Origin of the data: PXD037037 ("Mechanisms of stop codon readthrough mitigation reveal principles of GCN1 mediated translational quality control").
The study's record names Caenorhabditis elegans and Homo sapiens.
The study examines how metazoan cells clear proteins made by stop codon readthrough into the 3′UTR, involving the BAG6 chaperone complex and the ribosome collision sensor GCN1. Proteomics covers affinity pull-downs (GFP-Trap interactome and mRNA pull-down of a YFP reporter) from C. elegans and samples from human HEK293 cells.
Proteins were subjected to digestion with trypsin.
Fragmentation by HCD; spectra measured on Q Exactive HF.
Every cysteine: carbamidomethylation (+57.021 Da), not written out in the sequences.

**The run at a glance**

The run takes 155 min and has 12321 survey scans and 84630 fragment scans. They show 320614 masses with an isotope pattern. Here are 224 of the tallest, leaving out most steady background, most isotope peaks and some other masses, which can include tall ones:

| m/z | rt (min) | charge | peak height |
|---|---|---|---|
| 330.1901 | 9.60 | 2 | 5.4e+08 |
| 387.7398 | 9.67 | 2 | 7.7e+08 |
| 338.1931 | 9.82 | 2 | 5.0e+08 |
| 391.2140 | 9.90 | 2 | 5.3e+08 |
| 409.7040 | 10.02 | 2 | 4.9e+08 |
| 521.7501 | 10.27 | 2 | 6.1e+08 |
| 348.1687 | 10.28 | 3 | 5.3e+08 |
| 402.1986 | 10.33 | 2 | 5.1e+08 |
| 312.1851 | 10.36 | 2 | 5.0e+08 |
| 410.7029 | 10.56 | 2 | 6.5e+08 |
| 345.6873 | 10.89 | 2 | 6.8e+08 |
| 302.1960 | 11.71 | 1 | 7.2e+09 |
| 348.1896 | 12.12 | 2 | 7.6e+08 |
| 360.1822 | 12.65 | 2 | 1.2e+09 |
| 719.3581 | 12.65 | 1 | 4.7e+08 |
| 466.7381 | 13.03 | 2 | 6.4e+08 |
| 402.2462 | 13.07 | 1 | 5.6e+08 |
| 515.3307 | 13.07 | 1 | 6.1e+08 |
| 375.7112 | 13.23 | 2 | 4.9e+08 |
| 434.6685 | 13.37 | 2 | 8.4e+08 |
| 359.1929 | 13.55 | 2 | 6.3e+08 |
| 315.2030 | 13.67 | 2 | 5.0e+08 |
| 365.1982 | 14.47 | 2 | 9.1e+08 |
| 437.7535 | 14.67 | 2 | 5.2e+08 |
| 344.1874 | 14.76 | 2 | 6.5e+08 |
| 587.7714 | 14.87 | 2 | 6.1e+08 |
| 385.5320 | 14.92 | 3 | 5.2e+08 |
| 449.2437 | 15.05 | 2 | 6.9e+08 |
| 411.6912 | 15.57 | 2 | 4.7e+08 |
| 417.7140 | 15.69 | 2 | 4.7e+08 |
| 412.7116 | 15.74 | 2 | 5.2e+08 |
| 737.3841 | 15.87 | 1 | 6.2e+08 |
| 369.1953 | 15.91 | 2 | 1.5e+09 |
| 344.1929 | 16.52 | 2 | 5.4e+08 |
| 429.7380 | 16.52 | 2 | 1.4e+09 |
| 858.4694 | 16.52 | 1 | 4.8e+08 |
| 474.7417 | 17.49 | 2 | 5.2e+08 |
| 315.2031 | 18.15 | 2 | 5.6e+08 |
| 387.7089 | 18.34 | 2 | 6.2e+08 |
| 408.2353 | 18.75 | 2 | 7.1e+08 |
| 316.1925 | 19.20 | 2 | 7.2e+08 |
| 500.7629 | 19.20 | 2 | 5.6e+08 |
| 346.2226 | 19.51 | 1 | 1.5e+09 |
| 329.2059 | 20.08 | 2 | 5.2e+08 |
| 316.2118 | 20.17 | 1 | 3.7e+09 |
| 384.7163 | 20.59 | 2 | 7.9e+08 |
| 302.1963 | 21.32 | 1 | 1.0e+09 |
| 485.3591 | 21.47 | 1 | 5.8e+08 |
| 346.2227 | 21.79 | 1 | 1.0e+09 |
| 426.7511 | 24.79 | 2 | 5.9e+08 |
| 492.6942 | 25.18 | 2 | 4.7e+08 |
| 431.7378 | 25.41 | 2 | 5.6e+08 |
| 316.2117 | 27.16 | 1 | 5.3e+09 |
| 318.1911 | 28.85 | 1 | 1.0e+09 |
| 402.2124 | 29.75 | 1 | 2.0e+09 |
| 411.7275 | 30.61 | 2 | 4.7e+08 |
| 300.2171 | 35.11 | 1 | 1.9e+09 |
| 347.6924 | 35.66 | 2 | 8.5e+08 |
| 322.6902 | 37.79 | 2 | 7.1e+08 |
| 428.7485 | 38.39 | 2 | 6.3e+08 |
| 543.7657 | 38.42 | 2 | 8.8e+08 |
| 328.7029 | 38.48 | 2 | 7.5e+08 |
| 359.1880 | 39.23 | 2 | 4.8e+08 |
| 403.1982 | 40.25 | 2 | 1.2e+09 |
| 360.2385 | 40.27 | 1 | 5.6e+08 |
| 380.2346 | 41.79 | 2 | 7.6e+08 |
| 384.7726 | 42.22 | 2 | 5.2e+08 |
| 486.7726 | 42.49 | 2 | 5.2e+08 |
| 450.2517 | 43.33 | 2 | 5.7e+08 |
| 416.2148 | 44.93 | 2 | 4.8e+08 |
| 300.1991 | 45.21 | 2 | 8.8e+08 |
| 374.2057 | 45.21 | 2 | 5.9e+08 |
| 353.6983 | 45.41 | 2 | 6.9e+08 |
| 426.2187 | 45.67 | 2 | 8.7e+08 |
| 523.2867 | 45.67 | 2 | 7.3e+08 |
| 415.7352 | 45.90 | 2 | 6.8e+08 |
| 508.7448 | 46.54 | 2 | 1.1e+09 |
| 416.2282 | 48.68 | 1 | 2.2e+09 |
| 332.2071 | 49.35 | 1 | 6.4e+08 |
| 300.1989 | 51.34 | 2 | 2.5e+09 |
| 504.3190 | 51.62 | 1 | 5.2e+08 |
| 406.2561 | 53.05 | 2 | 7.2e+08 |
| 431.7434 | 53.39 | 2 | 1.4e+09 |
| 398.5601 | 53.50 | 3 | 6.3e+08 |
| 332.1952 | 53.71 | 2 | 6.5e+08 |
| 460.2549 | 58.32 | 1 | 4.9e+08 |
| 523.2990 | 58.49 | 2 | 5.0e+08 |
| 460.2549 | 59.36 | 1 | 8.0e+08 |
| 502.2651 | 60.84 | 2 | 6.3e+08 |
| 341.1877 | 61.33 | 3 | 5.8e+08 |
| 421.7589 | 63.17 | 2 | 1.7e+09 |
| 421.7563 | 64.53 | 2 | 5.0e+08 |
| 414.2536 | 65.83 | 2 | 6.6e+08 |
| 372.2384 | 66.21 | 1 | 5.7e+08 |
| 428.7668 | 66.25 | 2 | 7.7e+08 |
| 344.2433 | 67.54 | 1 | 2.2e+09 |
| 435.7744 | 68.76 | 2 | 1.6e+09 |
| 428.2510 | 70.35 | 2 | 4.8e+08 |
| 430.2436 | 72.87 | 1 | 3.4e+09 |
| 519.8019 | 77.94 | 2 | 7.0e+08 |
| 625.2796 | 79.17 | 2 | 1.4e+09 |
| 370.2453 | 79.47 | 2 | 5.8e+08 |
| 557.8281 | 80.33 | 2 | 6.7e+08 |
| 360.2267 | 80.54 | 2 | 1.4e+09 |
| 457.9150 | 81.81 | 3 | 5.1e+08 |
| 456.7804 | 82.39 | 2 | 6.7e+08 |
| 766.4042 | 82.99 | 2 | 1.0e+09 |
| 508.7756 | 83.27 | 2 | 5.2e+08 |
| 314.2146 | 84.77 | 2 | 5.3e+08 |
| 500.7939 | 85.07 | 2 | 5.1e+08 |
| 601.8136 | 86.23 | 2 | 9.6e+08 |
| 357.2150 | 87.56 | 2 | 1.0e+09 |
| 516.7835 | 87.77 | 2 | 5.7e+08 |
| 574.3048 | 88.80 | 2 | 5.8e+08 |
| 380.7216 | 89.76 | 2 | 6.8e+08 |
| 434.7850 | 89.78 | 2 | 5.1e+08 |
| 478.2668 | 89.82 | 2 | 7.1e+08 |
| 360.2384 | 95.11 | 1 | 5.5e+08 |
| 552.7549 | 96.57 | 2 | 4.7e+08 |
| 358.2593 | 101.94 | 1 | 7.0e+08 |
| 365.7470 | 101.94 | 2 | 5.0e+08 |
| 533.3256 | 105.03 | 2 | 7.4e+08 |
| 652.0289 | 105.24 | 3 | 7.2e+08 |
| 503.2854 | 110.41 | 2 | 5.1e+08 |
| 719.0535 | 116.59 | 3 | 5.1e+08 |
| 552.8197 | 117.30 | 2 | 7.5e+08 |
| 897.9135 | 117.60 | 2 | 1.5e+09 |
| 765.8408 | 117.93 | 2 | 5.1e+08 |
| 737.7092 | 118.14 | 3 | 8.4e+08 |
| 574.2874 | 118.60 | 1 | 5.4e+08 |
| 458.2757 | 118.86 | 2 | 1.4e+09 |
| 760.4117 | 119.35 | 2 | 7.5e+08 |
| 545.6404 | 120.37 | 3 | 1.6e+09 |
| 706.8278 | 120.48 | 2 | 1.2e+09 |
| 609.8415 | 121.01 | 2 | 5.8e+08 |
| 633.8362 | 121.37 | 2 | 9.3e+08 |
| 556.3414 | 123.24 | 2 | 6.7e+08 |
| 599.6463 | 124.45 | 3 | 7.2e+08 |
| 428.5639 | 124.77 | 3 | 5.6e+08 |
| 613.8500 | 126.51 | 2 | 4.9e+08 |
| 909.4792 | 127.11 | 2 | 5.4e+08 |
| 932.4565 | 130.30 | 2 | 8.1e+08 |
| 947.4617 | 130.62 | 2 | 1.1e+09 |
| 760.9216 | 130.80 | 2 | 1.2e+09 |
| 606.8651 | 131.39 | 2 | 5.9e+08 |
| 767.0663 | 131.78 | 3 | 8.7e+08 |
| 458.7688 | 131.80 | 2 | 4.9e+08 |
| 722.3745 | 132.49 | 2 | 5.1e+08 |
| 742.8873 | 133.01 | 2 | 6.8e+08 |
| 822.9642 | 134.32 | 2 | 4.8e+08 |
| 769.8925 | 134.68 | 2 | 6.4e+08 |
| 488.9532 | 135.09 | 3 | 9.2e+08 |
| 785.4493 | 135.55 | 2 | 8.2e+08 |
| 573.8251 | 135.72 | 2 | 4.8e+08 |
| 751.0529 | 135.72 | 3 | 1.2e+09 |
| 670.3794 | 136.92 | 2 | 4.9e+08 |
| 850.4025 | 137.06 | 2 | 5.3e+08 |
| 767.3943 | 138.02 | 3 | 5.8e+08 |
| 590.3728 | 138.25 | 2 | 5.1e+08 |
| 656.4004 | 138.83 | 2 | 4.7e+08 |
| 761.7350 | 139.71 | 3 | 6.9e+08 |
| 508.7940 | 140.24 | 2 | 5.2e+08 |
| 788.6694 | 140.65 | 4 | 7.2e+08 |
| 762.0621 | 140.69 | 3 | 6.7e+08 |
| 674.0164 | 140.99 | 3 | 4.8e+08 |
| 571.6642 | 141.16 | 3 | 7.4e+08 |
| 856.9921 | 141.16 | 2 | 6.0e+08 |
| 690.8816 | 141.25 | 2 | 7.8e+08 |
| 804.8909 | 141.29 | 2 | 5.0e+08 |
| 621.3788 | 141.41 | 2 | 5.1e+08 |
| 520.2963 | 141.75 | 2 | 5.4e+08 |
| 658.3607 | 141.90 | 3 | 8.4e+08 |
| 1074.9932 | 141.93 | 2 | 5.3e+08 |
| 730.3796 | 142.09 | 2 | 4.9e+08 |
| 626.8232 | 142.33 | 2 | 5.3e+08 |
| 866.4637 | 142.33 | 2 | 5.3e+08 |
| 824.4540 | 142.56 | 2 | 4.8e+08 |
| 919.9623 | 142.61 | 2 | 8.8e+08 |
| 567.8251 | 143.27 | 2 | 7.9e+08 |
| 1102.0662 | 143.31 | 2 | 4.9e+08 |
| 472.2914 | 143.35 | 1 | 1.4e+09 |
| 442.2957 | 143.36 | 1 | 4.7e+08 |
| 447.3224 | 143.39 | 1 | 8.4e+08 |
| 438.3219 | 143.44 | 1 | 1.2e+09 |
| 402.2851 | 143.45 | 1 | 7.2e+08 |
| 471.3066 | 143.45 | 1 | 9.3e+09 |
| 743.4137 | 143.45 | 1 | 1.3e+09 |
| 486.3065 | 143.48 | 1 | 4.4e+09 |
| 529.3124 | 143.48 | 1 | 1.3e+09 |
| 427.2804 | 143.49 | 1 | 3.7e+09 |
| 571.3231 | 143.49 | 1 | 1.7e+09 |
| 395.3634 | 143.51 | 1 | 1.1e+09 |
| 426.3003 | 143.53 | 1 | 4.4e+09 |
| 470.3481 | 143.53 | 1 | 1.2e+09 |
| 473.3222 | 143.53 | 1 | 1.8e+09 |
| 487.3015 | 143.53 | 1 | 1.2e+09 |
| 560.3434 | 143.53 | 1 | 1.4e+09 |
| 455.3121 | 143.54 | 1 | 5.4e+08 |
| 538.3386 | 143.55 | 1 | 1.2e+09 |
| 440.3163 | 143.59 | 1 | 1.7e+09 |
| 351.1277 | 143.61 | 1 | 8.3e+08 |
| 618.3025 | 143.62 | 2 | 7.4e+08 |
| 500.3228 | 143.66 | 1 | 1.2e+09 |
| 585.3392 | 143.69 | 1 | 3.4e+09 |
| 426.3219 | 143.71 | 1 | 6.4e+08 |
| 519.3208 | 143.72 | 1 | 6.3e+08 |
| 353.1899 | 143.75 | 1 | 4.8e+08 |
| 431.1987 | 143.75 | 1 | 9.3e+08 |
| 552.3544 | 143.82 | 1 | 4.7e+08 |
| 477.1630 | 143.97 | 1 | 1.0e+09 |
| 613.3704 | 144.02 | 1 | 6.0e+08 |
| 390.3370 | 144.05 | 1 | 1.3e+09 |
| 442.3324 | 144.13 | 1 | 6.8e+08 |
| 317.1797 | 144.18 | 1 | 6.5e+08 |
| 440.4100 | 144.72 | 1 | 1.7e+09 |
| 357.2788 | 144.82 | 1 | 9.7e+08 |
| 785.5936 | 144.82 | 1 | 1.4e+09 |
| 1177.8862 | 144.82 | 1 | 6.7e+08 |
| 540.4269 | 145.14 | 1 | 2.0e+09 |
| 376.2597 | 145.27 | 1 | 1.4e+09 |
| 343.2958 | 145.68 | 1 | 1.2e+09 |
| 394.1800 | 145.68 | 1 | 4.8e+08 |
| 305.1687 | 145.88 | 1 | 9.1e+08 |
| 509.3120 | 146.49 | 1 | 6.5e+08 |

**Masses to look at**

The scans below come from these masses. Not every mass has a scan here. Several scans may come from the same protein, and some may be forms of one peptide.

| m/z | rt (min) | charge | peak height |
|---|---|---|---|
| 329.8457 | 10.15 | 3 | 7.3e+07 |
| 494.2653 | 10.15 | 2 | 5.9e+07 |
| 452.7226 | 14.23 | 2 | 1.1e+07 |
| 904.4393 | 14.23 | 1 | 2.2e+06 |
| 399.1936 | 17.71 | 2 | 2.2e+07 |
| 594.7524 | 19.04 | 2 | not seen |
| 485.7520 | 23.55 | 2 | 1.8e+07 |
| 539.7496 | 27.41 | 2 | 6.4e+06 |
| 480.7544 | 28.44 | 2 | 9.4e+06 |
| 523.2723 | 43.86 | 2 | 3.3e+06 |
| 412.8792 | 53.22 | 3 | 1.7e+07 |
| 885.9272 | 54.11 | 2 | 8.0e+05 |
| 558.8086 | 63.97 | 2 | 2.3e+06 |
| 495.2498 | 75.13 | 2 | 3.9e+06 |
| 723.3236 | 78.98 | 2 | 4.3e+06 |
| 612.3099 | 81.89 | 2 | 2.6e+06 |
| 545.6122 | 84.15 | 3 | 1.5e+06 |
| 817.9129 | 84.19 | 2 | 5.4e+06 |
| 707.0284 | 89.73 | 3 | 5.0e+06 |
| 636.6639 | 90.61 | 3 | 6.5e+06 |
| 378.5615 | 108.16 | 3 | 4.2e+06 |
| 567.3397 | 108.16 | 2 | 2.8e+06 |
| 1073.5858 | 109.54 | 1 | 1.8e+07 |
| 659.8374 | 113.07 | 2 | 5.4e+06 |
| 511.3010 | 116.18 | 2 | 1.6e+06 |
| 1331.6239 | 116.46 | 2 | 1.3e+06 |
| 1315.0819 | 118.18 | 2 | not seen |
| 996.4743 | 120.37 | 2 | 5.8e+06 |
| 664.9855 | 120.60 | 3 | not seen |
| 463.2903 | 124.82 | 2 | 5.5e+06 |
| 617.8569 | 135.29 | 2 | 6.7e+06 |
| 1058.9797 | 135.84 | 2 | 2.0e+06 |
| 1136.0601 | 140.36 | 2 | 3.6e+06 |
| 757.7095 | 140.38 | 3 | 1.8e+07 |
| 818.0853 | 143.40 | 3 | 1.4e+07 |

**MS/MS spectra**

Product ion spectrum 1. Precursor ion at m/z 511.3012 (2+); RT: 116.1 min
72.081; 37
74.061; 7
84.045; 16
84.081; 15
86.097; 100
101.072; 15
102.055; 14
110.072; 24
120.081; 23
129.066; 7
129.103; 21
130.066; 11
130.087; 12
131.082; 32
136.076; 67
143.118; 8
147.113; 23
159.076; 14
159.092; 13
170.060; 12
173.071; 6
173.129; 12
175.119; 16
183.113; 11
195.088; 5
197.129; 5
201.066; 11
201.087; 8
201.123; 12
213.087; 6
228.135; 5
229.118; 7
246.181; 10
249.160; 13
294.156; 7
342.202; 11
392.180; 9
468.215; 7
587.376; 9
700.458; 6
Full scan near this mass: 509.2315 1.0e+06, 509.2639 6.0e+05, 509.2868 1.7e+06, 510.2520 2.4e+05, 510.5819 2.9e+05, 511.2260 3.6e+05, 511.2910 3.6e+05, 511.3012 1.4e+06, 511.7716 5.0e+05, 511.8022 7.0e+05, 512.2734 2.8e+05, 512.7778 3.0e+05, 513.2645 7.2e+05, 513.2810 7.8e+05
Potential peptides:
1) SAYIDLIVK - 0.85
2) something else - 0.15
Protein: Coatomer subunit beta (copb-1, Q9TYL9)
Explained peaks: 147.11: y1; 246.18: y2; 587.38: y5; 700.46: y6; 159.08: b2; 129.10: y1-H2O; 130.09: y1-NH3; 131.08: a2; 201.12: ID-CO internal; 229.12: ID internal; 342.20: IDL internal; 392.18: YID internal; 72.08: immonium V; 84.08: immonium K-NH3; 86.10: immonium L/I; 136.08: immonium Y

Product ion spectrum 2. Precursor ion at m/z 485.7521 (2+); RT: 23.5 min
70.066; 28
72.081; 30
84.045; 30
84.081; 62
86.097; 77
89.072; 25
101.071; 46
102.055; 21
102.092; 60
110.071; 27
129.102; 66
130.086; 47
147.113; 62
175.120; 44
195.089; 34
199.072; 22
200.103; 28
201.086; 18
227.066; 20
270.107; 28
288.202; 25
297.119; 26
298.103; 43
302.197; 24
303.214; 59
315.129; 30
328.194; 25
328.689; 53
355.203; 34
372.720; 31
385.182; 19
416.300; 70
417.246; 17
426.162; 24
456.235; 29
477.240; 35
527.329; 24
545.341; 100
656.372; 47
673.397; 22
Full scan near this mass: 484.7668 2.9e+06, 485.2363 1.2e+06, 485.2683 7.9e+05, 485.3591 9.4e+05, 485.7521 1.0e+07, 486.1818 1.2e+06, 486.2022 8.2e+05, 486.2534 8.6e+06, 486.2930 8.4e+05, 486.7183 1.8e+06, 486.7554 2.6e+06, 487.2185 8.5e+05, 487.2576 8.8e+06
Potential peptides:
1) (-17.03)-QDAQEIRK - 0.99
Protein: Phosphoenolpyruvate carboxykinase [GTP] (pck-2, O02286)
Explained peaks: 147.11: y1; 303.21: y2; 416.30: y3; 545.34: y4; 673.40: y5; 372.72: y6²⁺; 227.07: b2; 298.10: b3; 426.16: b4; 129.10: y1-H2O; 130.09: y1-NH3; 527.33: y4-H2O; 656.37: y5-NH3; 328.19: y5-H2O²⁺; 328.69: y5-NH3²⁺; 84.05: a1; 199.07: a2; 270.11: a3; 477.24: precursor-NH3²⁺; 200.10: AQ internal; 315.13: DAQ internal; 84.08: immonium K-NH3; 86.10: immonium L/I; 101.07: immonium Q; 102.06: immonium E

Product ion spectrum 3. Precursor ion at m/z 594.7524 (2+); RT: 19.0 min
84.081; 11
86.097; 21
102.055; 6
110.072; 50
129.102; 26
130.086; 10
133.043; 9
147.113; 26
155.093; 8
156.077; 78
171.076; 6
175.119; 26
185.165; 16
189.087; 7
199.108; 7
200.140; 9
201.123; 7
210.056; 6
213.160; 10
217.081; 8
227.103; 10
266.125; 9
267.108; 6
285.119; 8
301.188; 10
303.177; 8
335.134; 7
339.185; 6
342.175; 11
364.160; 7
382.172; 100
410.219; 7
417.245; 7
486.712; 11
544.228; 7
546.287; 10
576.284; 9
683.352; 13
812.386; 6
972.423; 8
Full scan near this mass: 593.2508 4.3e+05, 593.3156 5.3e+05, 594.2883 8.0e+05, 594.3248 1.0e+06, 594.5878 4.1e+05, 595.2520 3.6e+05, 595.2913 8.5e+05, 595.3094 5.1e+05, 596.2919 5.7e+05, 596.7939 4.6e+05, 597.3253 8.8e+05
Potential peptides:
1) TDCEHELER - 0.99
Protein: TPR_MLP1_2 domain-containing protein (CELE_Y39G10AR.11, Q95XR6)
Explained peaks: 175.12: y1; 417.25: y3; 546.29: y4; 683.35: y5; 342.18: y5²⁺; 812.39: y6; 972.42: y7; 486.71: y7²⁺; 544.23: y8²⁺; 217.08: b2; 189.09: a2; 86.10: immonium L/I; 102.06: immonium E; 110.07: immonium H; 133.04: immonium C(cam)

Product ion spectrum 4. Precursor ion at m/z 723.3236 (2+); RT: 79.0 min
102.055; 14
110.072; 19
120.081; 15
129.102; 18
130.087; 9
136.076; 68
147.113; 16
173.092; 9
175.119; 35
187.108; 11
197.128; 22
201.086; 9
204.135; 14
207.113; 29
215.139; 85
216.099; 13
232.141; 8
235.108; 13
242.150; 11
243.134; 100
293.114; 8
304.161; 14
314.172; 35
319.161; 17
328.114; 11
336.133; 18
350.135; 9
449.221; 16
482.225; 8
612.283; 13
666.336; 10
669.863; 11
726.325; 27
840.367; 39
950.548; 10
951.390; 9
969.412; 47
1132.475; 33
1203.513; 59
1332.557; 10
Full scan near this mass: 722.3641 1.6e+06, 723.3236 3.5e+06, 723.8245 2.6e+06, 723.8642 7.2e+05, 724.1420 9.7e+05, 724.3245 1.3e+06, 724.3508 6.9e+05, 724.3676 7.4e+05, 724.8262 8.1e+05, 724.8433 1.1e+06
Potential peptides:
1) LEAYENN(+0.98)YICR - 0.65
2) something else - 0.35
Protein: Phosphoenolpyruvate carboxykinase [GTP] (pck-2, O02286), if the peptide is right
Explained peaks: 175.12: y1; 726.33: y5; 840.37: y6; 969.41: y7; 1132.48: y8; 1203.51: y9; 1332.56: y10; 243.13: b2; 314.17: b3; 215.14: a2; 173.09: EA-CO internal; 201.09: EA internal; 207.11: AY-CO internal; 235.11: AY internal; 293.11: YE internal; 102.06: immonium E; 136.08: immonium Y

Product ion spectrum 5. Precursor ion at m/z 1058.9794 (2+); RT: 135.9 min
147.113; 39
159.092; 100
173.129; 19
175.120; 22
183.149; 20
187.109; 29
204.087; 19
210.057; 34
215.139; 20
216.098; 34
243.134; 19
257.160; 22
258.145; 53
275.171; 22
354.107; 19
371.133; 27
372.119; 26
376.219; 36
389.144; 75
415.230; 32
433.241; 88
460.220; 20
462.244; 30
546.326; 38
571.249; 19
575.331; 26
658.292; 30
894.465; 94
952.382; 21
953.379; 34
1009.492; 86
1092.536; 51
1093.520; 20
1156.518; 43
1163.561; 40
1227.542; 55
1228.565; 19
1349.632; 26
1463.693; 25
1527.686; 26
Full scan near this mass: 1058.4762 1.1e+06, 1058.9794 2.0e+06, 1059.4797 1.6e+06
Potential peptides:
1) WSDVTNWAM(+15.99)N(+0.98)GGSFLGTQK via the M+1 peak - 0.90
Protein: ATP-dependent 6-phosphofructokinase 1 (pfk-1.1, Q9TZL8)
Explained peaks: 147.11: y1; 275.17: y2; 376.22: y3; 433.24: y4; 546.33: y5; 894.47: y9; 1009.49: y10; 1156.52: y11; 1527.69: y14; 389.14: b3; 257.16: y2-H2O; 258.15: y2-NH3; 415.23: y4-H2O; 1092.54: y11-CH4SO; 1163.56: y12-CH4SO; 1463.69: y14-CH4SO; 371.13: b3-H2O; 571.25: b5-H2O; 216.10: TN internal; 159.09: immonium W

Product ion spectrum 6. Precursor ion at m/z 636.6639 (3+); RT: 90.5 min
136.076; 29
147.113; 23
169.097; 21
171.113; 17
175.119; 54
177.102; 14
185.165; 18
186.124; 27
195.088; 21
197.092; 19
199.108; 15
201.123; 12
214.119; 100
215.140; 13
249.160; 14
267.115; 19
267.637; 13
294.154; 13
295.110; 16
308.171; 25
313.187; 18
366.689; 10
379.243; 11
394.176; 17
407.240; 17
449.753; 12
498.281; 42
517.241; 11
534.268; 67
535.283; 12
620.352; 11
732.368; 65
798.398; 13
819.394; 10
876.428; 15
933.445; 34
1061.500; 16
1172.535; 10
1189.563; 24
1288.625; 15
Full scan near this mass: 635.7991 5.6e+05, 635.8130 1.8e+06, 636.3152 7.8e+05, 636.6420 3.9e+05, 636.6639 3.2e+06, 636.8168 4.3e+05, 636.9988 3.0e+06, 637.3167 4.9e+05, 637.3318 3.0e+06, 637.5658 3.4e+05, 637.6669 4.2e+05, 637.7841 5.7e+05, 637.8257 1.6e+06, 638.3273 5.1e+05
Potential peptides:
1) VNVLGHVQQGGSPTPFDR - 0.99
Protein: ATP-dependent 6-phosphofructokinase 1 (pfk-1.1, Q9TZL8)
Explained peaks: 175.12: y1; 534.27: y4; 267.64: y4²⁺; 732.37: y6; 366.69: y6²⁺; 819.39: y7; 876.43: y8; 933.45: y9; 1061.50: y10; 1189.56: y11; 1288.63: y12; 798.40: y15²⁺; 214.12: b2; 313.19: b3; 620.35: b6; 517.24: y4-NH3; 1172.54: y11-NH3; 197.09: b2-NH3; 186.12: a2; 171.11: LG internal; 195.09: GH internal; 199.11: PT internal; 294.15: GHV internal; 308.17: LGH internal; 407.24: VLGH internal

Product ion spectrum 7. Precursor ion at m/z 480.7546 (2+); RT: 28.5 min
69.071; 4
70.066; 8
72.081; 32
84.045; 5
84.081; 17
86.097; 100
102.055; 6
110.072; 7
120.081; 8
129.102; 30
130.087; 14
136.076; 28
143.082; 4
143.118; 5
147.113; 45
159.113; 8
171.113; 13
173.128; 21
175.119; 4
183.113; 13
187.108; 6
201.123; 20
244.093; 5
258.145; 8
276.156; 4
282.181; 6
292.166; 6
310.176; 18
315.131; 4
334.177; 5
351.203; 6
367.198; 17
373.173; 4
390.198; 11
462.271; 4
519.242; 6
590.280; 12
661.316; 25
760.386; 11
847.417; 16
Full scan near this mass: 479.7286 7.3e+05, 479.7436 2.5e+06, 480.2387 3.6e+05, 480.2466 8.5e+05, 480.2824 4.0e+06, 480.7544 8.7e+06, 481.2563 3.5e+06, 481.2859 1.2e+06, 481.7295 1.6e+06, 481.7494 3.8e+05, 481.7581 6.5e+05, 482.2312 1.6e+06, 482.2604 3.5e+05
Potential peptides:
1) ISVAAENEK - 0.99
Protein: NCAM (Neural cell adhesion molecule) homolog (ncam-1, Q8MQ86)
Explained peaks: 147.11: y1; 276.16: y2; 390.20: y3; 519.24: y4; 590.28: y5; 661.32: y6; 760.39: y7; 847.42: y8; 201.12: b2; 129.10: y1-H2O; 130.09: y1-NH3; 258.15: y2-H2O; 373.17: y3-NH3; 183.11: b2-H2O; 282.18: b3-H2O; 173.13: a2; 143.08: AA internal; 143.12: VA-CO internal; 159.11: SV-CO internal; 171.11: VA internal; 187.11: SV internal; 244.09: EN internal; 315.13: AEN internal; 72.08: immonium V; 84.05: immonium E-H2O; 84.08: immonium K-NH3; 86.10: immonium L/I; 102.06: immonium E

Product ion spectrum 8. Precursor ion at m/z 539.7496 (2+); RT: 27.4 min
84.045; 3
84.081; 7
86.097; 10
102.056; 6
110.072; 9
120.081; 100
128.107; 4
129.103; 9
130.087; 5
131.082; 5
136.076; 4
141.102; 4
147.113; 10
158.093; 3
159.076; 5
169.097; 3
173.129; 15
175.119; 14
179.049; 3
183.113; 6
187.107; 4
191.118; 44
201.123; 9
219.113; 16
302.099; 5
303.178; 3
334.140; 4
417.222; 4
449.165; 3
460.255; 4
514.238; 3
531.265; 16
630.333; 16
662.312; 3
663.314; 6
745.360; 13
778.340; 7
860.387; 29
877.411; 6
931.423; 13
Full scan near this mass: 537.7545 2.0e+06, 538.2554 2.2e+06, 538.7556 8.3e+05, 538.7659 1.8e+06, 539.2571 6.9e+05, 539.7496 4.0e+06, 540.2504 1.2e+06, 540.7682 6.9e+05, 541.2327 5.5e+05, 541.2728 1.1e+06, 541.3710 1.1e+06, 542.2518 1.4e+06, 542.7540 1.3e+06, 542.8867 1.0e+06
Potential peptides:
1) FADDVNNQR - 0.99
Protein: NCAM (Neural cell adhesion molecule) homolog (ncam-1, Q8MQ86)
Explained peaks: 175.12: y1; 303.18: y2; 417.22: y3; 531.27: y4; 630.33: y5; 745.36: y6; 860.39: y7; 931.42: y8; 219.11: b2; 334.14: b3; 449.17: b4; 158.09: y1-NH3; 514.24: y4-NH3; 191.12: a2; 302.10: ADD internal; 84.05: immonium Q-NH3; 120.08: immonium F

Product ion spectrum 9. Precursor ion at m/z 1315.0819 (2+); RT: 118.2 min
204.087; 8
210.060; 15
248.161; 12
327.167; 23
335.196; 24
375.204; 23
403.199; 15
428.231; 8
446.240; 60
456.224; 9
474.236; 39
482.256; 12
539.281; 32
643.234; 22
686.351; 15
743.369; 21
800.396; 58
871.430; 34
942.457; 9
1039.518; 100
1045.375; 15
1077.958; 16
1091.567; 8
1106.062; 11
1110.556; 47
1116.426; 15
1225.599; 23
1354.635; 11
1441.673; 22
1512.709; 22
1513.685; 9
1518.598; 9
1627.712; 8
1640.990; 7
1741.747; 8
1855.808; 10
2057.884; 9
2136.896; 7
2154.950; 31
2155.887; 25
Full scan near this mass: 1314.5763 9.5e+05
Potential peptides:
1) APTGFPSDNNDASEDAPAAGGFGFSTK via the M+1 peak - 0.99
Protein: DEAD-box ATP-dependent RNA helicase rde-12 (rde-12, P90897)
Explained peaks: 248.16: y2; 335.20: y3; 482.26: y4; 539.28: y5; 686.35: y6; 743.37: y7; 800.40: y8; 871.43: y9; 942.46: y10; 1039.52: y11; 1110.56: y12; 1225.60: y13; 1354.64: y14; 1441.67: y15; 1512.71: y16; 1627.71: y17; 1741.75: y18; 1855.81: y19; 2057.88: y21; 2154.95: y22; 1077.96: y22²⁺; 327.17: b4; 474.24: b5; 1518.60: b15; 2136.90: y22-H2O; 456.22: b5-H2O; 446.24: a5; 403.20: PTGF internal; 643.23: PSDNND internal

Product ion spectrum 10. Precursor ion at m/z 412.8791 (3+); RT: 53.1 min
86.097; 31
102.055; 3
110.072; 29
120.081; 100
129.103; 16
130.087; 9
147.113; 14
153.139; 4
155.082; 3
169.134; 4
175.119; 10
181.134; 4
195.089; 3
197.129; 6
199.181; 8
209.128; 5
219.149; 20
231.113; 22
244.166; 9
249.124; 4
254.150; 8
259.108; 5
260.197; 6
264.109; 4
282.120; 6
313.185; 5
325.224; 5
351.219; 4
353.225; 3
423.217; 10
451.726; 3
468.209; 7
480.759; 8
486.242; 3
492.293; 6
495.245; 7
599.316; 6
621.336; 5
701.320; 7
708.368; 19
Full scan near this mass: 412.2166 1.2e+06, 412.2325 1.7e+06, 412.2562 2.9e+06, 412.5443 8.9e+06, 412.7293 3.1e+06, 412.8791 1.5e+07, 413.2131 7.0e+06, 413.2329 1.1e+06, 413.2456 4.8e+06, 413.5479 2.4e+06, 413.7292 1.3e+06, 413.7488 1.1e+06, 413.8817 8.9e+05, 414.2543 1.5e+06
Potential peptides:
1) FVSGHSEFAVR via the M+1 peak - 0.99
Protein: NCAM (Neural cell adhesion molecule) homolog (ncam-1, Q8MQ86)
Explained peaks: 175.12: y1; 492.29: y4; 621.34: y5; 708.37: y6; 423.22: y7²⁺; 451.73: y8²⁺; 495.25: y9²⁺; 486.24: y9-H2O²⁺; 219.15: a2; 195.09: GH internal; 264.11: SGH-H2O internal; 282.12: SGH internal; 102.06: immonium E; 110.07: immonium H; 120.08: immonium F

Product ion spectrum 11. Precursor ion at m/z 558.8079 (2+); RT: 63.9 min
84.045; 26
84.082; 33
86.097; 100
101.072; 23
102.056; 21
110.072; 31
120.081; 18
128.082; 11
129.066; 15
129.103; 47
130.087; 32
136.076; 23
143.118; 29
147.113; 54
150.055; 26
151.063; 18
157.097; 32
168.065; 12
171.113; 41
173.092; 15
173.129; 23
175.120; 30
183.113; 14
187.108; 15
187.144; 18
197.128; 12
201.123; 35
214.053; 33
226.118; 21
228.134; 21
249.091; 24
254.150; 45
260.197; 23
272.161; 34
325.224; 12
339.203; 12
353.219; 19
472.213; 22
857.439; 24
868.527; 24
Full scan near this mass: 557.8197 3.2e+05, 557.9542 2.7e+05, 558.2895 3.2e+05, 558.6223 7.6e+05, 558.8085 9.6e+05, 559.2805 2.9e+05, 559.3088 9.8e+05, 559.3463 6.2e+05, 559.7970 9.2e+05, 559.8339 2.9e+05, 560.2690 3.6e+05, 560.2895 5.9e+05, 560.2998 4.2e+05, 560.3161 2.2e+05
Potential peptides:
1) TM(+15.99)PQLAAQLK - 0.90
Protein: ATP-dependent 6-phosphofructokinase 1 (pfk-1.1, Q9TZL8)
Explained peaks: 147.11: y1; 260.20: y2; 868.53: y8; 249.09: b2; 129.10: y1-H2O; 130.09: y1-NH3; 339.20: PQL internal; 84.05: immonium Q-NH3; 84.08: immonium K-NH3; 86.10: immonium L/I; 101.07: immonium Q

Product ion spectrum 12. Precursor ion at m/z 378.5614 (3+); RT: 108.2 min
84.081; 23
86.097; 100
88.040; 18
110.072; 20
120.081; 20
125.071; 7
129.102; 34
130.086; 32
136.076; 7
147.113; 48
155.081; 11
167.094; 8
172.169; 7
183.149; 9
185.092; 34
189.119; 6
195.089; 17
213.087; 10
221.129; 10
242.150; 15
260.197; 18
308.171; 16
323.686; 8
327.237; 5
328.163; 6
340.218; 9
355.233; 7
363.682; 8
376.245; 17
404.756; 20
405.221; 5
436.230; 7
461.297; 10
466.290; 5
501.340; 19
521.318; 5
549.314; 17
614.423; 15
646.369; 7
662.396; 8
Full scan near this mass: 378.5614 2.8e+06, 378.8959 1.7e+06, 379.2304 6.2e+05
Potential peptides:
1) DPLGHLGAIIK - 0.99
Protein: DEAD-box ATP-dependent RNA helicase rde-12 (rde-12, P90897)
Explained peaks: 147.11: y1; 260.20: y2; 501.34: y5; 614.42: y6; 376.25: y7²⁺; 404.76: y8²⁺; 461.30: y9²⁺; 340.22: y10³⁺; 213.09: b2; 129.10: y1-H2O; 130.09: y1-NH3; 88.04: a1; 185.09: a2; 167.09: GH-CO internal; 195.09: GH internal; 242.15: LGA internal; 308.17: LGH internal; 355.23: LGAI internal; 405.22: PLGH internal; 84.08: immonium K-NH3; 86.10: immonium L/I; 110.07: immonium H

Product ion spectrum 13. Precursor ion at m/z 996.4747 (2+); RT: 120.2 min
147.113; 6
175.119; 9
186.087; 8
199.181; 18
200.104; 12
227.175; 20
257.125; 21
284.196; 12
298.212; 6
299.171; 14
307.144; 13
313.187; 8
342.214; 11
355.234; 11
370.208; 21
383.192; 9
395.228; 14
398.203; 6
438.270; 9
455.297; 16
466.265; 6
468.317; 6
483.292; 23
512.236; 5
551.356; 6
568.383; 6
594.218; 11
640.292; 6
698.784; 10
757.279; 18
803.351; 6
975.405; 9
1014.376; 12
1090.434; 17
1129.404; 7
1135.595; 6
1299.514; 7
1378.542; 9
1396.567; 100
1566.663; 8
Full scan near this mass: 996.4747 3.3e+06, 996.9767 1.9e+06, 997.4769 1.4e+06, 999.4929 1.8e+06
Potential peptides:
1) ILAQGIPGLDEQYGDDCK - 0.99
Protein: Coatomer subunit beta (copb-1, Q9TYL9)
Explained peaks: 147.11: y1; 307.14: y2; 594.22: y5; 757.28: y6; 1014.38: y8; 1129.40: y9; 1299.51: y11; 1396.57: y12; 698.78: y12²⁺; 1566.66: y14; 227.18: b2; 298.21: b3; 483.29: b5; 1378.54: y12-H2O; 466.27: b5-NH3; 199.18: a2; 455.30: a5; 186.09: QG internal; 200.10: AQ internal; 257.13: AQG internal; 299.17: QGI internal; 313.19: LAQ internal; 370.21: LAQG internal; 383.19: PGLD internal; 512.24: PGLDE internal; 640.29: PGLDEQ internal

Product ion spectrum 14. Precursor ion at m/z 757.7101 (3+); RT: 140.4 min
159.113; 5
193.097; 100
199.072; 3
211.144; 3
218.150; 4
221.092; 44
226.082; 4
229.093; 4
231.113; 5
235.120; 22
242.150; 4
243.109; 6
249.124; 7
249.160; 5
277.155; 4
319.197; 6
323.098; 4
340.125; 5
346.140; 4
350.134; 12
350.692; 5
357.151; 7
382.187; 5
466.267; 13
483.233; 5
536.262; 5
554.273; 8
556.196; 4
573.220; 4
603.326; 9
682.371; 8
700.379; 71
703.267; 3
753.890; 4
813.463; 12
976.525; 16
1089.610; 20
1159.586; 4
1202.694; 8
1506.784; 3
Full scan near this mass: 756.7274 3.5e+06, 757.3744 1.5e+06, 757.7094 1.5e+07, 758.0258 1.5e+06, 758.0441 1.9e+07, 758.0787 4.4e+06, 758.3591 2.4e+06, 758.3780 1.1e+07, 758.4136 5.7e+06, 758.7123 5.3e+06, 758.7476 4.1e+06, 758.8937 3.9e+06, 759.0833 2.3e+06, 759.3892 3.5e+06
Potential peptides:
1) GYEFSENNQILYIPHFTAK - 0.99
Protein: NCAM (Neural cell adhesion molecule) homolog (ncam-1, Q8MQ86)
Explained peaks: 218.15: y2; 319.20: y3; 466.27: y4; 603.33: y5; 700.38: y6; 350.69: y6²⁺; 813.46: y7; 976.53: y8; 1089.61: y9; 1202.69: y10; 221.09: b2; 350.13: b3; 682.37: y6-H2O; 193.10: a2; 211.14: IP internal; 229.09: NN internal; 231.11: FT-H2O internal; 235.12: PH internal; 242.15: QI internal; 243.11: NQ internal; 249.12: FT internal; 249.16: LY-CO internal; 277.16: LY internal; 357.15: NNQ internal; 382.19: PHF internal; 483.23: PHFT internal; 554.27: PHFTA internal

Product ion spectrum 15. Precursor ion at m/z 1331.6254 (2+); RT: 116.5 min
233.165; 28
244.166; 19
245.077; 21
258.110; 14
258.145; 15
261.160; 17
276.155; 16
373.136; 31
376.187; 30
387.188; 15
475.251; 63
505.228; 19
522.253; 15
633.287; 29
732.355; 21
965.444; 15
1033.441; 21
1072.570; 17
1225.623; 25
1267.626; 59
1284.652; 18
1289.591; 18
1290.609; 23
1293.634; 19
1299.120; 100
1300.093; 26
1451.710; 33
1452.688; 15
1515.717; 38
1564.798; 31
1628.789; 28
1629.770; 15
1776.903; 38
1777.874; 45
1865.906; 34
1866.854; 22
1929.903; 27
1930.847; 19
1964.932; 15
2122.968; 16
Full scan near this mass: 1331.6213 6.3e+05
Potential peptides:
1) FLDEQVGEDLPEPVRAEM(+15.99)DAQEK via the M+1 peak - 0.75
2) FLDEQVGEDLPEP(+15.99)VRAEMDAQEK via the M+1 peak - 0.05
3) FLDEQVGEDLP(+15.99)EPVRAEMDAQEK via the M+1 peak - 0.05
Protein: Phosphoenolpyruvate carboxykinase [GTP] (pck-2, O02286)
Explained peaks (top candidate): 276.16: y2; 475.25: y4; 1515.72: y13; 1628.79: y14; 1929.90: y17; 965.44: y17²⁺; 261.16: b2; 376.19: b3; 505.23: b4; 633.29: b5; 732.36: b6; 1033.44: b9; 258.15: y2-H2O; 387.19: y3-NH3; 1225.62: y11-CH4SO; 1451.71: y13-CH4SO; 1564.80: y14-CH4SO; 1777.87: b16-H2O; 233.17: a2; 1299.12: precursor-CH4SO²⁺; 245.08: DE internal; 258.11: EQ internal; 373.14: DEQ internal

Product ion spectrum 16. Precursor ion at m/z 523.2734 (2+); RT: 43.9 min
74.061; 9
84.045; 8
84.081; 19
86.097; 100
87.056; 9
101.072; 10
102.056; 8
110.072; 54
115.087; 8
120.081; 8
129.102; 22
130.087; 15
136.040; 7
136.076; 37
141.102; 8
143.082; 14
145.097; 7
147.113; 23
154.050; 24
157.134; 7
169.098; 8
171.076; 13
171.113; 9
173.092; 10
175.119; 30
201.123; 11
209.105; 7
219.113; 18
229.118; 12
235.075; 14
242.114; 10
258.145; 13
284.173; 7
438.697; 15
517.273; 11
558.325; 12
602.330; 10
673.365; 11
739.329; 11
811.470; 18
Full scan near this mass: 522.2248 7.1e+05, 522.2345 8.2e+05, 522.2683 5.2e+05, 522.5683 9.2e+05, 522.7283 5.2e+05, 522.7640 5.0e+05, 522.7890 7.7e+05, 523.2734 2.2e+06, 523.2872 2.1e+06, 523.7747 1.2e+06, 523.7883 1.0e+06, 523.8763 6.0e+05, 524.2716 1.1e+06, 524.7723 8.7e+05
Potential peptides:
1) SM(+15.99)GPVGGPLSK - 0.55
2) something else - 0.45
Protein: Phosphoenolpyruvate carboxykinase [GTP] (pck-2, O02286), if the peptide is right
Explained peaks: 147.11: y1; 558.33: y6; 811.47: y9; 235.08: b2; 129.10: y1-H2O; 130.09: y1-NH3; 171.08: b2-CH4SO; 84.08: immonium K-NH3; 86.10: immonium L/I

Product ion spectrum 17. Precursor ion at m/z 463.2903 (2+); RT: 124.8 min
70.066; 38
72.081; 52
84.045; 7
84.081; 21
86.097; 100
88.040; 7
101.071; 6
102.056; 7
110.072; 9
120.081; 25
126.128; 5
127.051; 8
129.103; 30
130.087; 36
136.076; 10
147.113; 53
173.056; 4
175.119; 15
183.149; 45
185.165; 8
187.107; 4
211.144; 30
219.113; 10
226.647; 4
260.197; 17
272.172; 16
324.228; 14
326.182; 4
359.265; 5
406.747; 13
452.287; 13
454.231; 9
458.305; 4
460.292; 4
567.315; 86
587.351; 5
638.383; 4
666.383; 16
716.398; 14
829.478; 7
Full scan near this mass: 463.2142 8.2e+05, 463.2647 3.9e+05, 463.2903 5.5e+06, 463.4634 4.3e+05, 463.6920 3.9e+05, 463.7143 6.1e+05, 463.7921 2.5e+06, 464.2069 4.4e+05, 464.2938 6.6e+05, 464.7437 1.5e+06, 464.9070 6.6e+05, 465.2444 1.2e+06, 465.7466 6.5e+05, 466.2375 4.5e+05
Potential peptides:
1) ENLPLVLK - 0.85
2) something else - 0.15
Protein: ATP-binding cassette sub-family C member 5 (ABCC5, O15440, Homo sapiens)
Explained peaks: 147.11: y1; 260.20: y2; 359.27: y3; 454.23: b4; 567.32: b5; 666.38: b6; 129.10: y1-H2O; 130.09: y1-NH3; 102.06: a1; 183.15: LP-CO internal; 211.14: LP internal; 324.23: LPL internal; 70.07: immonium P; 72.08: immonium V; 84.05: immonium E-H2O; 84.08: immonium K-NH3; 86.10: immonium L/I

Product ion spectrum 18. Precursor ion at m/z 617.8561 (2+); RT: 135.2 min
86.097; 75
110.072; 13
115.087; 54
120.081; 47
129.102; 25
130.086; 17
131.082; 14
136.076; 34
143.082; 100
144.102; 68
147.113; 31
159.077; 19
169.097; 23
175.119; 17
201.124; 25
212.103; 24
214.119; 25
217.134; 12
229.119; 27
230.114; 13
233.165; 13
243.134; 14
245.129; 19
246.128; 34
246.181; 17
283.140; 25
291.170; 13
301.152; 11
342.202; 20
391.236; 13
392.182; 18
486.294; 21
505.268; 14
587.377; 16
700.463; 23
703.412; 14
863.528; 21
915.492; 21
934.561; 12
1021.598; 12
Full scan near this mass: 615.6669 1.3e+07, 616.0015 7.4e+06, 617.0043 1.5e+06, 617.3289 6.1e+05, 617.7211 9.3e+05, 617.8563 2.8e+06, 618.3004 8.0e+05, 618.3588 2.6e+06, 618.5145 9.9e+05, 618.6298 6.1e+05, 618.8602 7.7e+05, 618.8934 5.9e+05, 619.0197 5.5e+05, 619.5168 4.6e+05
Compared with scan 1, this peptide measures about 213.11 Da heavier. Shared peaks include scan 1's y1, y2, y5 and y6.
Potential peptides:
1) AAASAYIDLIVK - 0.99
Protein: Coatomer subunit beta (copb-1, Q9TYL9)
Explained peaks: 147.11: y1; 246.18: y2; 587.38: y5; 700.46: y6; 863.53: y7; 934.56: y8; 1021.60: y9; 143.08: b2; 214.12: b3; 301.15: b4; 129.10: y1-H2O; 130.09: y1-NH3; 283.14: b4-H2O; 115.09: a2; 131.08: AS-CO internal; 159.08: AS internal; 201.12: ID-CO internal; 212.10: AAS-H2O internal; 229.12: ID internal; 230.11: AAS internal; 342.20: IDL internal; 392.18: YID internal; 505.27: YIDL internal; 86.10: immonium L/I; 136.08: immonium Y

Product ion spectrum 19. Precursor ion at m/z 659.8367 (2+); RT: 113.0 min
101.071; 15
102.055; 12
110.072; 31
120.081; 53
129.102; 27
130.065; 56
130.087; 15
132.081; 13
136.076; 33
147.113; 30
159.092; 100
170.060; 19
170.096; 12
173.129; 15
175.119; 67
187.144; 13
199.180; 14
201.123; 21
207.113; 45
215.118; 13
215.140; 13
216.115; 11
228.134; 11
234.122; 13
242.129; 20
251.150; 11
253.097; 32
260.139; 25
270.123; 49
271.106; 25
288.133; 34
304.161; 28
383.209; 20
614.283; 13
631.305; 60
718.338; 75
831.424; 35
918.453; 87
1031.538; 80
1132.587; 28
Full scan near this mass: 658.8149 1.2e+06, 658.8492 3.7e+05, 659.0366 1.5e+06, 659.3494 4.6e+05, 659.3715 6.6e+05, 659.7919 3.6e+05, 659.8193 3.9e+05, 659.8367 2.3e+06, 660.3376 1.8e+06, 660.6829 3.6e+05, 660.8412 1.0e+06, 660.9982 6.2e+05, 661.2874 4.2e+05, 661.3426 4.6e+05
Potential peptides:
1) WTLSLSPTEER - 0.99
Protein: NCAM (Neural cell adhesion molecule) homolog (ncam-1, Q8MQ86)
Explained peaks: 175.12: y1; 304.16: y2; 631.31: y5; 718.34: y6; 831.42: y7; 918.45: y8; 1031.54: y9; 1132.59: y10; 288.13: b2; 614.28: y5-NH3; 270.12: b2-H2O; 383.21: b3-H2O; 260.14: a2; 173.13: LS-CO internal; 187.14: TL-CO internal; 201.12: LS internal; 215.14: TL internal; 102.06: immonium E; 159.09: immonium W

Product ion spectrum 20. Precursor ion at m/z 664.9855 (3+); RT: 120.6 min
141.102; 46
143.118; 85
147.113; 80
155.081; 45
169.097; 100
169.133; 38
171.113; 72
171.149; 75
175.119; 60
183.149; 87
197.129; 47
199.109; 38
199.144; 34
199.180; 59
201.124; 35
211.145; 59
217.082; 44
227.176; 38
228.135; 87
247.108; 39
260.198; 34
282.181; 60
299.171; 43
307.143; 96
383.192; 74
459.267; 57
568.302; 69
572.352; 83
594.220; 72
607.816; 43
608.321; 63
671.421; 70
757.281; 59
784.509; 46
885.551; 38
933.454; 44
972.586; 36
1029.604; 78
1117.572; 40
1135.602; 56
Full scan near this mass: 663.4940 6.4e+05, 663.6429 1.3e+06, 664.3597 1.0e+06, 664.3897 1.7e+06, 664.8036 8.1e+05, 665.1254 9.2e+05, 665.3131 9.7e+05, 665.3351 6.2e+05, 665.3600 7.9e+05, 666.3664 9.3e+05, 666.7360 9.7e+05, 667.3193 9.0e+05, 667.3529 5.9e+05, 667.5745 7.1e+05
Potential peptides:
1) ILAQGIPGLDEQYGDDCK via the M+1 peak - 0.80
2) something else - 0.20
Protein: Coatomer subunit beta (copb-1, Q9TYL9), if the peptide is right
Explained peaks: 147.11: y1; 307.14: y2; 594.22: y5; 757.28: y6; 227.18: b2; 199.18: a2

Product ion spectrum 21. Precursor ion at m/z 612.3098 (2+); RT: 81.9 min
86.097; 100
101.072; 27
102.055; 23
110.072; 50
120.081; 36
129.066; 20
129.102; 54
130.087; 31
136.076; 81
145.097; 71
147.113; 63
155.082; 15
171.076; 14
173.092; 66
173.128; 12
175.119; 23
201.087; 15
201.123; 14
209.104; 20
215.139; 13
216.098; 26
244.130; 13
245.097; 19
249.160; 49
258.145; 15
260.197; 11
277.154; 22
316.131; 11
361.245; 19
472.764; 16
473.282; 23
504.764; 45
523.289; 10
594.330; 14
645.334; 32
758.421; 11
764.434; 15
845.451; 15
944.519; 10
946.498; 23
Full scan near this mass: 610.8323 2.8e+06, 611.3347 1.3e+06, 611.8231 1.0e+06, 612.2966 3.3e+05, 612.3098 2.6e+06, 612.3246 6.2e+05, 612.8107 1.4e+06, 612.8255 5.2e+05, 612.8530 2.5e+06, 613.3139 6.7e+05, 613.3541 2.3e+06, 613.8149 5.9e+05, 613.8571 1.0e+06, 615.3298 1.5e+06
Potential peptides:
1) TNPM(+15.99)AVATFQK - 0.99
Protein: Phosphoenolpyruvate carboxykinase [GTP] (pck-2, O02286)
Explained peaks: 147.11: y1; 523.29: y4; 594.33: y5; 764.43: y7; 504.76: y9²⁺; 216.10: b2; 129.10: y1-H2O; 130.09: y1-NH3; 258.15: y2-NH3; 944.52: y9-CH4SO; 472.76: y9-CH4SO²⁺; 316.13: PM(+15.99)A internal; 101.07: immonium Q; 120.08: immonium F

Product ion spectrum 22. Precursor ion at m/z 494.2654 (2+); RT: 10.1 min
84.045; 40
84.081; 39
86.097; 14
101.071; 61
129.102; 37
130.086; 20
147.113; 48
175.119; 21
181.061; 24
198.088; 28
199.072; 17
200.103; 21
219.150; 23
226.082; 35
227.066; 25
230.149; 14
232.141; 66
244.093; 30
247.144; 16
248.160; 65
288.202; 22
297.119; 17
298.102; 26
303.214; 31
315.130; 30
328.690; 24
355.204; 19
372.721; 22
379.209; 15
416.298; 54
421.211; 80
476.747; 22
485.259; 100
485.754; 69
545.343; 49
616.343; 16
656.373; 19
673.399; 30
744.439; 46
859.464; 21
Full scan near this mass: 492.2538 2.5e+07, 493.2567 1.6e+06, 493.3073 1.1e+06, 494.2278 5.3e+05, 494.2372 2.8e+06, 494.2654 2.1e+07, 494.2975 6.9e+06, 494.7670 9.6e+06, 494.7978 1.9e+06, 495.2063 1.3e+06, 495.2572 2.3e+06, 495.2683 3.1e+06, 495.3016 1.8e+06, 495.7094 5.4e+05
Against scan 2, this peptide measures about 17.03 Da heavier. Recurring here: that scan's y1, y2, y3, y4, y5 and y6²⁺. Shifted by that mass: scan 2's b2 to 244.09, b3 to 315.13.
Potential peptides:
1) QDAQEIRK - 0.99
Protein: Phosphoenolpyruvate carboxykinase [GTP] (pck-2, O02286)
Explained peaks: 147.11: y1; 303.21: y2; 416.30: y3; 545.34: y4; 673.40: y5; 744.44: y6; 372.72: y6²⁺; 859.46: y7; 244.09: b2; 315.13: b3; 421.21: b7²⁺; 129.10: y1-H2O; 130.09: y1-NH3; 656.37: y5-NH3; 328.69: y5-NH3²⁺; 226.08: b2-H2O; 227.07: b2-NH3; 297.12: b3-H2O; 298.10: b3-NH3; 101.07: a1; 485.26: precursor-H2O²⁺; 485.75: precursor-NH3²⁺; 200.10: AQ internal; 84.05: immonium E-H2O; 84.08: immonium K-NH3; 86.10: immonium L/I

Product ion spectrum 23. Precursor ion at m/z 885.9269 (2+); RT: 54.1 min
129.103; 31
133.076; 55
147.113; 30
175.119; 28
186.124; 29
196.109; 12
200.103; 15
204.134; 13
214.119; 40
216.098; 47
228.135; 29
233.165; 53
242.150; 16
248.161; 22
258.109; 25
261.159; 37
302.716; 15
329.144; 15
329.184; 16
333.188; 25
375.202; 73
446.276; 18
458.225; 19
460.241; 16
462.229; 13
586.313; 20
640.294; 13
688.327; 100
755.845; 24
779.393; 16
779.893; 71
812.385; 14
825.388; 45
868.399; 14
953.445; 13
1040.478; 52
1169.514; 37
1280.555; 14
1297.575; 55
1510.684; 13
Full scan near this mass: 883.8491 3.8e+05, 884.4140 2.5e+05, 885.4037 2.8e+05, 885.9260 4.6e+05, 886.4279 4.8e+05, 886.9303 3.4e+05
Potential peptides:
1) FLNVQESQHPEEGTR - 0.99
Protein: NCAM (Neural cell adhesion molecule) homolog (ncam-1, Q8MQ86)
Explained peaks: 175.12: y1; 333.19: y3; 462.23: y4; 688.33: y6; 825.39: y7; 953.45: y8; 1040.48: y9; 1169.51: y10; 1297.58: y11; 1510.68: y13; 755.85: y13²⁺; 812.39: y14²⁺; 261.16: b2; 375.20: b3; 1280.56: y11-NH3; 640.29: y11-H2O²⁺; 233.17: a2; 186.12: NV-CO internal; 214.12: NV internal; 216.10: SQ internal; 228.14: LN internal; 258.11: QE internal

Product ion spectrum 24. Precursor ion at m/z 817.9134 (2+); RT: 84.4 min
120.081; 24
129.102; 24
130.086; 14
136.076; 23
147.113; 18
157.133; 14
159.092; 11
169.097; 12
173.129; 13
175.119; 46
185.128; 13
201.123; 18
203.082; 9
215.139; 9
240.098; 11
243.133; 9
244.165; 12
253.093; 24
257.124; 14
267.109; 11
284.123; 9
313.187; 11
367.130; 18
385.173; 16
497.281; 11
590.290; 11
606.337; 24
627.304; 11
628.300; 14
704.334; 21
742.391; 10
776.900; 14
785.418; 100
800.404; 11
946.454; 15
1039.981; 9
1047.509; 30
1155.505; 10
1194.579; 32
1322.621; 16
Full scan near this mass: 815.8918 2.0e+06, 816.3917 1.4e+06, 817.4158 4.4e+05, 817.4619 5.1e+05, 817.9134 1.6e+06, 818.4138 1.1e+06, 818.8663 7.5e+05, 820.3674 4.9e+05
Potential peptides:
1) LAQQFTELNGAASER - 0.99
Protein: Coatomer subunit beta (copb-1, Q9TYL9)
Explained peaks: 175.12: y1; 590.29: y6; 704.33: y7; 946.45: y9; 1047.51: y10; 1194.58: y11; 185.13: b2; 313.19: b3; 157.13: a2; 120.08: immonium F

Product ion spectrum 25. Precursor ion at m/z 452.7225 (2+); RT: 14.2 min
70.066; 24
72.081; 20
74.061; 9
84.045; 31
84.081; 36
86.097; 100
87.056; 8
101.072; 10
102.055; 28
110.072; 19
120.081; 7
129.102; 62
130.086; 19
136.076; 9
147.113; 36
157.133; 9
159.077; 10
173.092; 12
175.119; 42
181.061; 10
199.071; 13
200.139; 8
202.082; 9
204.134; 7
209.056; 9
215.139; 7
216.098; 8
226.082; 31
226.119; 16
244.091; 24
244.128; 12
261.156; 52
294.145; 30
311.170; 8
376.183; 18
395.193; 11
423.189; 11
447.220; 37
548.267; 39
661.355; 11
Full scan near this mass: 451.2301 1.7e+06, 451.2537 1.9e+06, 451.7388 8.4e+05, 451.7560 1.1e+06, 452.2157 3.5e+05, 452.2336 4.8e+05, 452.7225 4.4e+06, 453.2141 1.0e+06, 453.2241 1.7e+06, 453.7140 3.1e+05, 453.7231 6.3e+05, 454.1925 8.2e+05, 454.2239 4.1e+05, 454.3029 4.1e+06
Potential peptides:
1) ENLTADNK - 0.99
Protein: ATP-dependent 6-phosphofructokinase 1 (pfk-1.1, Q9TZL8)
Explained peaks: 147.11: y1; 261.16: y2; 376.18: y3; 447.22: y4; 548.27: y5; 661.36: y6; 244.09: b2; 129.10: y1-H2O; 130.09: y1-NH3; 244.13: y2-NH3; 226.08: b2-H2O; 102.06: a1; 216.10: a2; 173.09: TA internal; 215.14: LT internal; 74.06: immonium T; 84.05: immonium E-H2O; 84.08: immonium K-NH3; 86.10: immonium L/I; 87.06: immonium N

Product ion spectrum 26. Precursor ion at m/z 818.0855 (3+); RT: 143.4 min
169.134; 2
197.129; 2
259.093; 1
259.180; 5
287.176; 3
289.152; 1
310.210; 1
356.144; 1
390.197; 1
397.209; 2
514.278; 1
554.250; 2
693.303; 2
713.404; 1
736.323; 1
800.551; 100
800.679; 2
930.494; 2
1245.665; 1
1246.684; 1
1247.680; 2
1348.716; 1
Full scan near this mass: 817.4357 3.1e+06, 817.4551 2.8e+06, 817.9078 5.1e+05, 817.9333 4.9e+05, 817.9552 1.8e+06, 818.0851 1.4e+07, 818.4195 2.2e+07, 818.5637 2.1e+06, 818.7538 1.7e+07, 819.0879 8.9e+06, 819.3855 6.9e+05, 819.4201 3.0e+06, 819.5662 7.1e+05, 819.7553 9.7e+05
Potential peptides:
1) FPDVASTIVPVLMEFLSDTNEK - 0.60
2) something else - 0.40
Protein: Coatomer subunit beta (copb-1, Q9TYL9), if the peptide is right
Explained peaks: 390.20: y3; 693.30: y6; 930.49: b9

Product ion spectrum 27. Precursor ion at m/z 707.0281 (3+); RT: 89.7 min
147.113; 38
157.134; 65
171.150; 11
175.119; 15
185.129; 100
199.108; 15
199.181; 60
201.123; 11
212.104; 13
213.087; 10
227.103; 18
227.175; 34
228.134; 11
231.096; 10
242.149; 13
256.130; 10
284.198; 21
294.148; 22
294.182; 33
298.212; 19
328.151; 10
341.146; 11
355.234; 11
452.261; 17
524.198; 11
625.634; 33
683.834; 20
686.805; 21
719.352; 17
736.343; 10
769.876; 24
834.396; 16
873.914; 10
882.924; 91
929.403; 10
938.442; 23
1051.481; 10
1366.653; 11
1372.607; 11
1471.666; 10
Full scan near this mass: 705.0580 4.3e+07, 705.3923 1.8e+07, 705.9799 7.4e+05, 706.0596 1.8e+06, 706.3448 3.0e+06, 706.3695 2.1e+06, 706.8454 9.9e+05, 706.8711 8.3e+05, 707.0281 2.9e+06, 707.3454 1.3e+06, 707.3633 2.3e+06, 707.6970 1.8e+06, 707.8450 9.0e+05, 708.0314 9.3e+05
Potential peptides:
1) LLQPETASGDVNRSEEVFK - 0.90
Protein: Uncharacterized protein B0495.5 (B0495.5, Q09214)
Explained peaks: 147.11: y1; 294.18: y2; 1366.65: y12; 683.83: y12²⁺; 719.35: y13²⁺; 769.88: y14²⁺; 834.40: y15²⁺; 882.92: y16²⁺; 227.18: b2; 355.23: b3; 873.91: y16-H2O²⁺; 938.44: y17-NH3²⁺; 199.18: a2; 199.11: PE-CO internal; 213.09: ET-H2O internal; 227.10: PE internal; 231.10: ET internal; 242.15: LQ internal; 328.15: PET internal

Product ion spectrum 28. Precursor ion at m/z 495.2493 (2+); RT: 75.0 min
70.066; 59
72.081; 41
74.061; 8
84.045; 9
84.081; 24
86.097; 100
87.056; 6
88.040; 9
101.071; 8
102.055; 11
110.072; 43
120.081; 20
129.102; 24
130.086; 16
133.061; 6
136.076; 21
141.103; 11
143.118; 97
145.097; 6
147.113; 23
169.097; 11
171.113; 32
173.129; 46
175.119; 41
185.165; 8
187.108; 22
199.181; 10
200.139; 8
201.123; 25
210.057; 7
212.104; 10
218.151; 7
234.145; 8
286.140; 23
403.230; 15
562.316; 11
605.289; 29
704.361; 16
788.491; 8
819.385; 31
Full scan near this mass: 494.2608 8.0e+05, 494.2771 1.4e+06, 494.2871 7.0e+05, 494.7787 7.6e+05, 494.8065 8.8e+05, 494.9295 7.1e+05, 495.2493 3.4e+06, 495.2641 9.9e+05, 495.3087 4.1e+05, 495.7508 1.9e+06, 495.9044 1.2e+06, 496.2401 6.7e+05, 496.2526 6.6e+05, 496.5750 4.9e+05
Potential peptides:
1) GIDVSDLDR - 0.99
Protein: DEAD-box ATP-dependent RNA helicase rde-12 (rde-12, P90897)
Explained peaks: 175.12: y1; 403.23: y3; 605.29: y5; 704.36: y6; 819.39: y7; 171.11: b2; 286.14: b3; 143.12: a2; 169.10: VS-H2O internal; 187.11: VS internal; 72.08: immonium V; 86.10: immonium L/I; 88.04: immonium D

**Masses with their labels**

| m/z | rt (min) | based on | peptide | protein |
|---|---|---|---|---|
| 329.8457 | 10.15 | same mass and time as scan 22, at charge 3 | QDAQEIRK | pck-2 |
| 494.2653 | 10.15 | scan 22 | QDAQEIRK | pck-2 |
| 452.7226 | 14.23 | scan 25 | ENLTADNK | pfk-1.1 |
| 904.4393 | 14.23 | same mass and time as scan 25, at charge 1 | ENLTADNK | pfk-1.1 |
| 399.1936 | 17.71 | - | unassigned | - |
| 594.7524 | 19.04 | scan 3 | TDCEHELER | TPR_MLP1_2 domain-containing protein (Q95XR6) |
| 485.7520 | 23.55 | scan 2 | (-17.03)-QDAQEIRK | pck-2 |
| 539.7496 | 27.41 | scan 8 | FADDVNNQR | ncam-1 |
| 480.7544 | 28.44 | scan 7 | ISVAAENEK | ncam-1 |
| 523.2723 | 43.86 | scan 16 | SM(+15.99)GPVGGPLSK (uncertain) | pck-2, if the peptide is right |
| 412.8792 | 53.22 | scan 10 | FVSGHSEFAVR via the M+1 peak | ncam-1 |
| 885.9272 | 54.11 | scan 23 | FLNVQESQHPEEGTR | ncam-1 |
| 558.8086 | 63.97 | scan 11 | TM(+15.99)PQLAAQLK | pfk-1.1 |
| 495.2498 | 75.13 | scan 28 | GIDVSDLDR | rde-12 |
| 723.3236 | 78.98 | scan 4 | LEAYENN(+0.98)YICR (uncertain) | pck-2, if the peptide is right |
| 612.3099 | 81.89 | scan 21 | TNPM(+15.99)AVATFQK | pck-2 |
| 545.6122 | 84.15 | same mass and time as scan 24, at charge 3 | LAQQFTELNGAASER | copb-1 |
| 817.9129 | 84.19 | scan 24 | LAQQFTELNGAASER | copb-1 |
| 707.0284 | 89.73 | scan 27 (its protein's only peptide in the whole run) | LLQPETASGDVNRSEEVFK | B0495.5 (rests on one peptide) |
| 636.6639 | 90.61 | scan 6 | VNVLGHVQQGGSPTPFDR | pfk-1.1 |
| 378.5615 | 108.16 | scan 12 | DPLGHLGAIIK | rde-12 |
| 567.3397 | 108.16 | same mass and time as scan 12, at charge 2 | DPLGHLGAIIK | rde-12 |
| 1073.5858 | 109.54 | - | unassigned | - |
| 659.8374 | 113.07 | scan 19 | WTLSLSPTEER | ncam-1 |
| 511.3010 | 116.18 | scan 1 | SAYIDLIVK | copb-1 |
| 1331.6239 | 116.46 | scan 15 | FLDEQVGEDLPEPVRAEM(+15.99)DAQEK via the M+1 peak (site uncertain) | pck-2 |
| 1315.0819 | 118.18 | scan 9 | APTGFPSDNNDASEDAPAAGGFGFSTK via the M+1 peak | rde-12 |
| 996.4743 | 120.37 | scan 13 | ILAQGIPGLDEQYGDDCK | copb-1 |
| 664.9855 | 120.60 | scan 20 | ILAQGIPGLDEQYGDDCK via the M+1 peak (uncertain) | copb-1, if the peptide is right |
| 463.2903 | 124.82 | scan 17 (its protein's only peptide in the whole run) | ENLPLVLK | ABCC5 (rests on one peptide) |
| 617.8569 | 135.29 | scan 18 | AAASAYIDLIVK | copb-1 |
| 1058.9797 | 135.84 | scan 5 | WSDVTNWAM(+15.99)N(+0.98)GGSFLGTQK via the M+1 peak | pfk-1.1 |
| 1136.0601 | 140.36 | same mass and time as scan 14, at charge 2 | GYEFSENNQILYIPHFTAK | ncam-1 |
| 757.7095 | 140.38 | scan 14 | GYEFSENNQILYIPHFTAK | ncam-1 |
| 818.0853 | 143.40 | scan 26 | FPDVASTIVPVLMEFLSDTNEK (uncertain) | copb-1, if the peptide is right |

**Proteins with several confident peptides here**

- Scans 1, 13, 18 and 24: 4 peptides of Coatomer subunit beta (copb-1, Q9TYL9). These scans cover residues 281-292, 564-578 and 622-639 of its 971 residues. Scans 20 and 26 may belong here too.
- Scans 2, 15, 21 and 22: 3 peptides of Phosphoenolpyruvate carboxykinase [GTP] (pck-2, O02286). These scans cover residues 374-384 and 619-649 of its 654 residues. Scans 4 and 16 may belong here too.
- Scans 5, 6, 11 and 25: 4 peptides of ATP-dependent 6-phosphofructokinase 1 (pfk-1.1, Q9TZL8). These scans cover residues 487-505, 512-521, 691-708 and 728-735 of its 814 residues.
- Scans 7, 8, 10, 14, 19 and 23: 6 peptides of NCAM (Neural cell adhesion molecule) homolog (ncam-1, Q8MQ86). These scans cover residues 47-57, 149-163, 194-212, 366-376, 449-457 and 853-861 of its 955 residues.
- Scans 9, 12 and 28: 3 peptides of DEAD-box ATP-dependent RNA helicase rde-12 (rde-12, P90897). These scans cover residues 551-561, 708-716 and 891-917 of its 959 residues.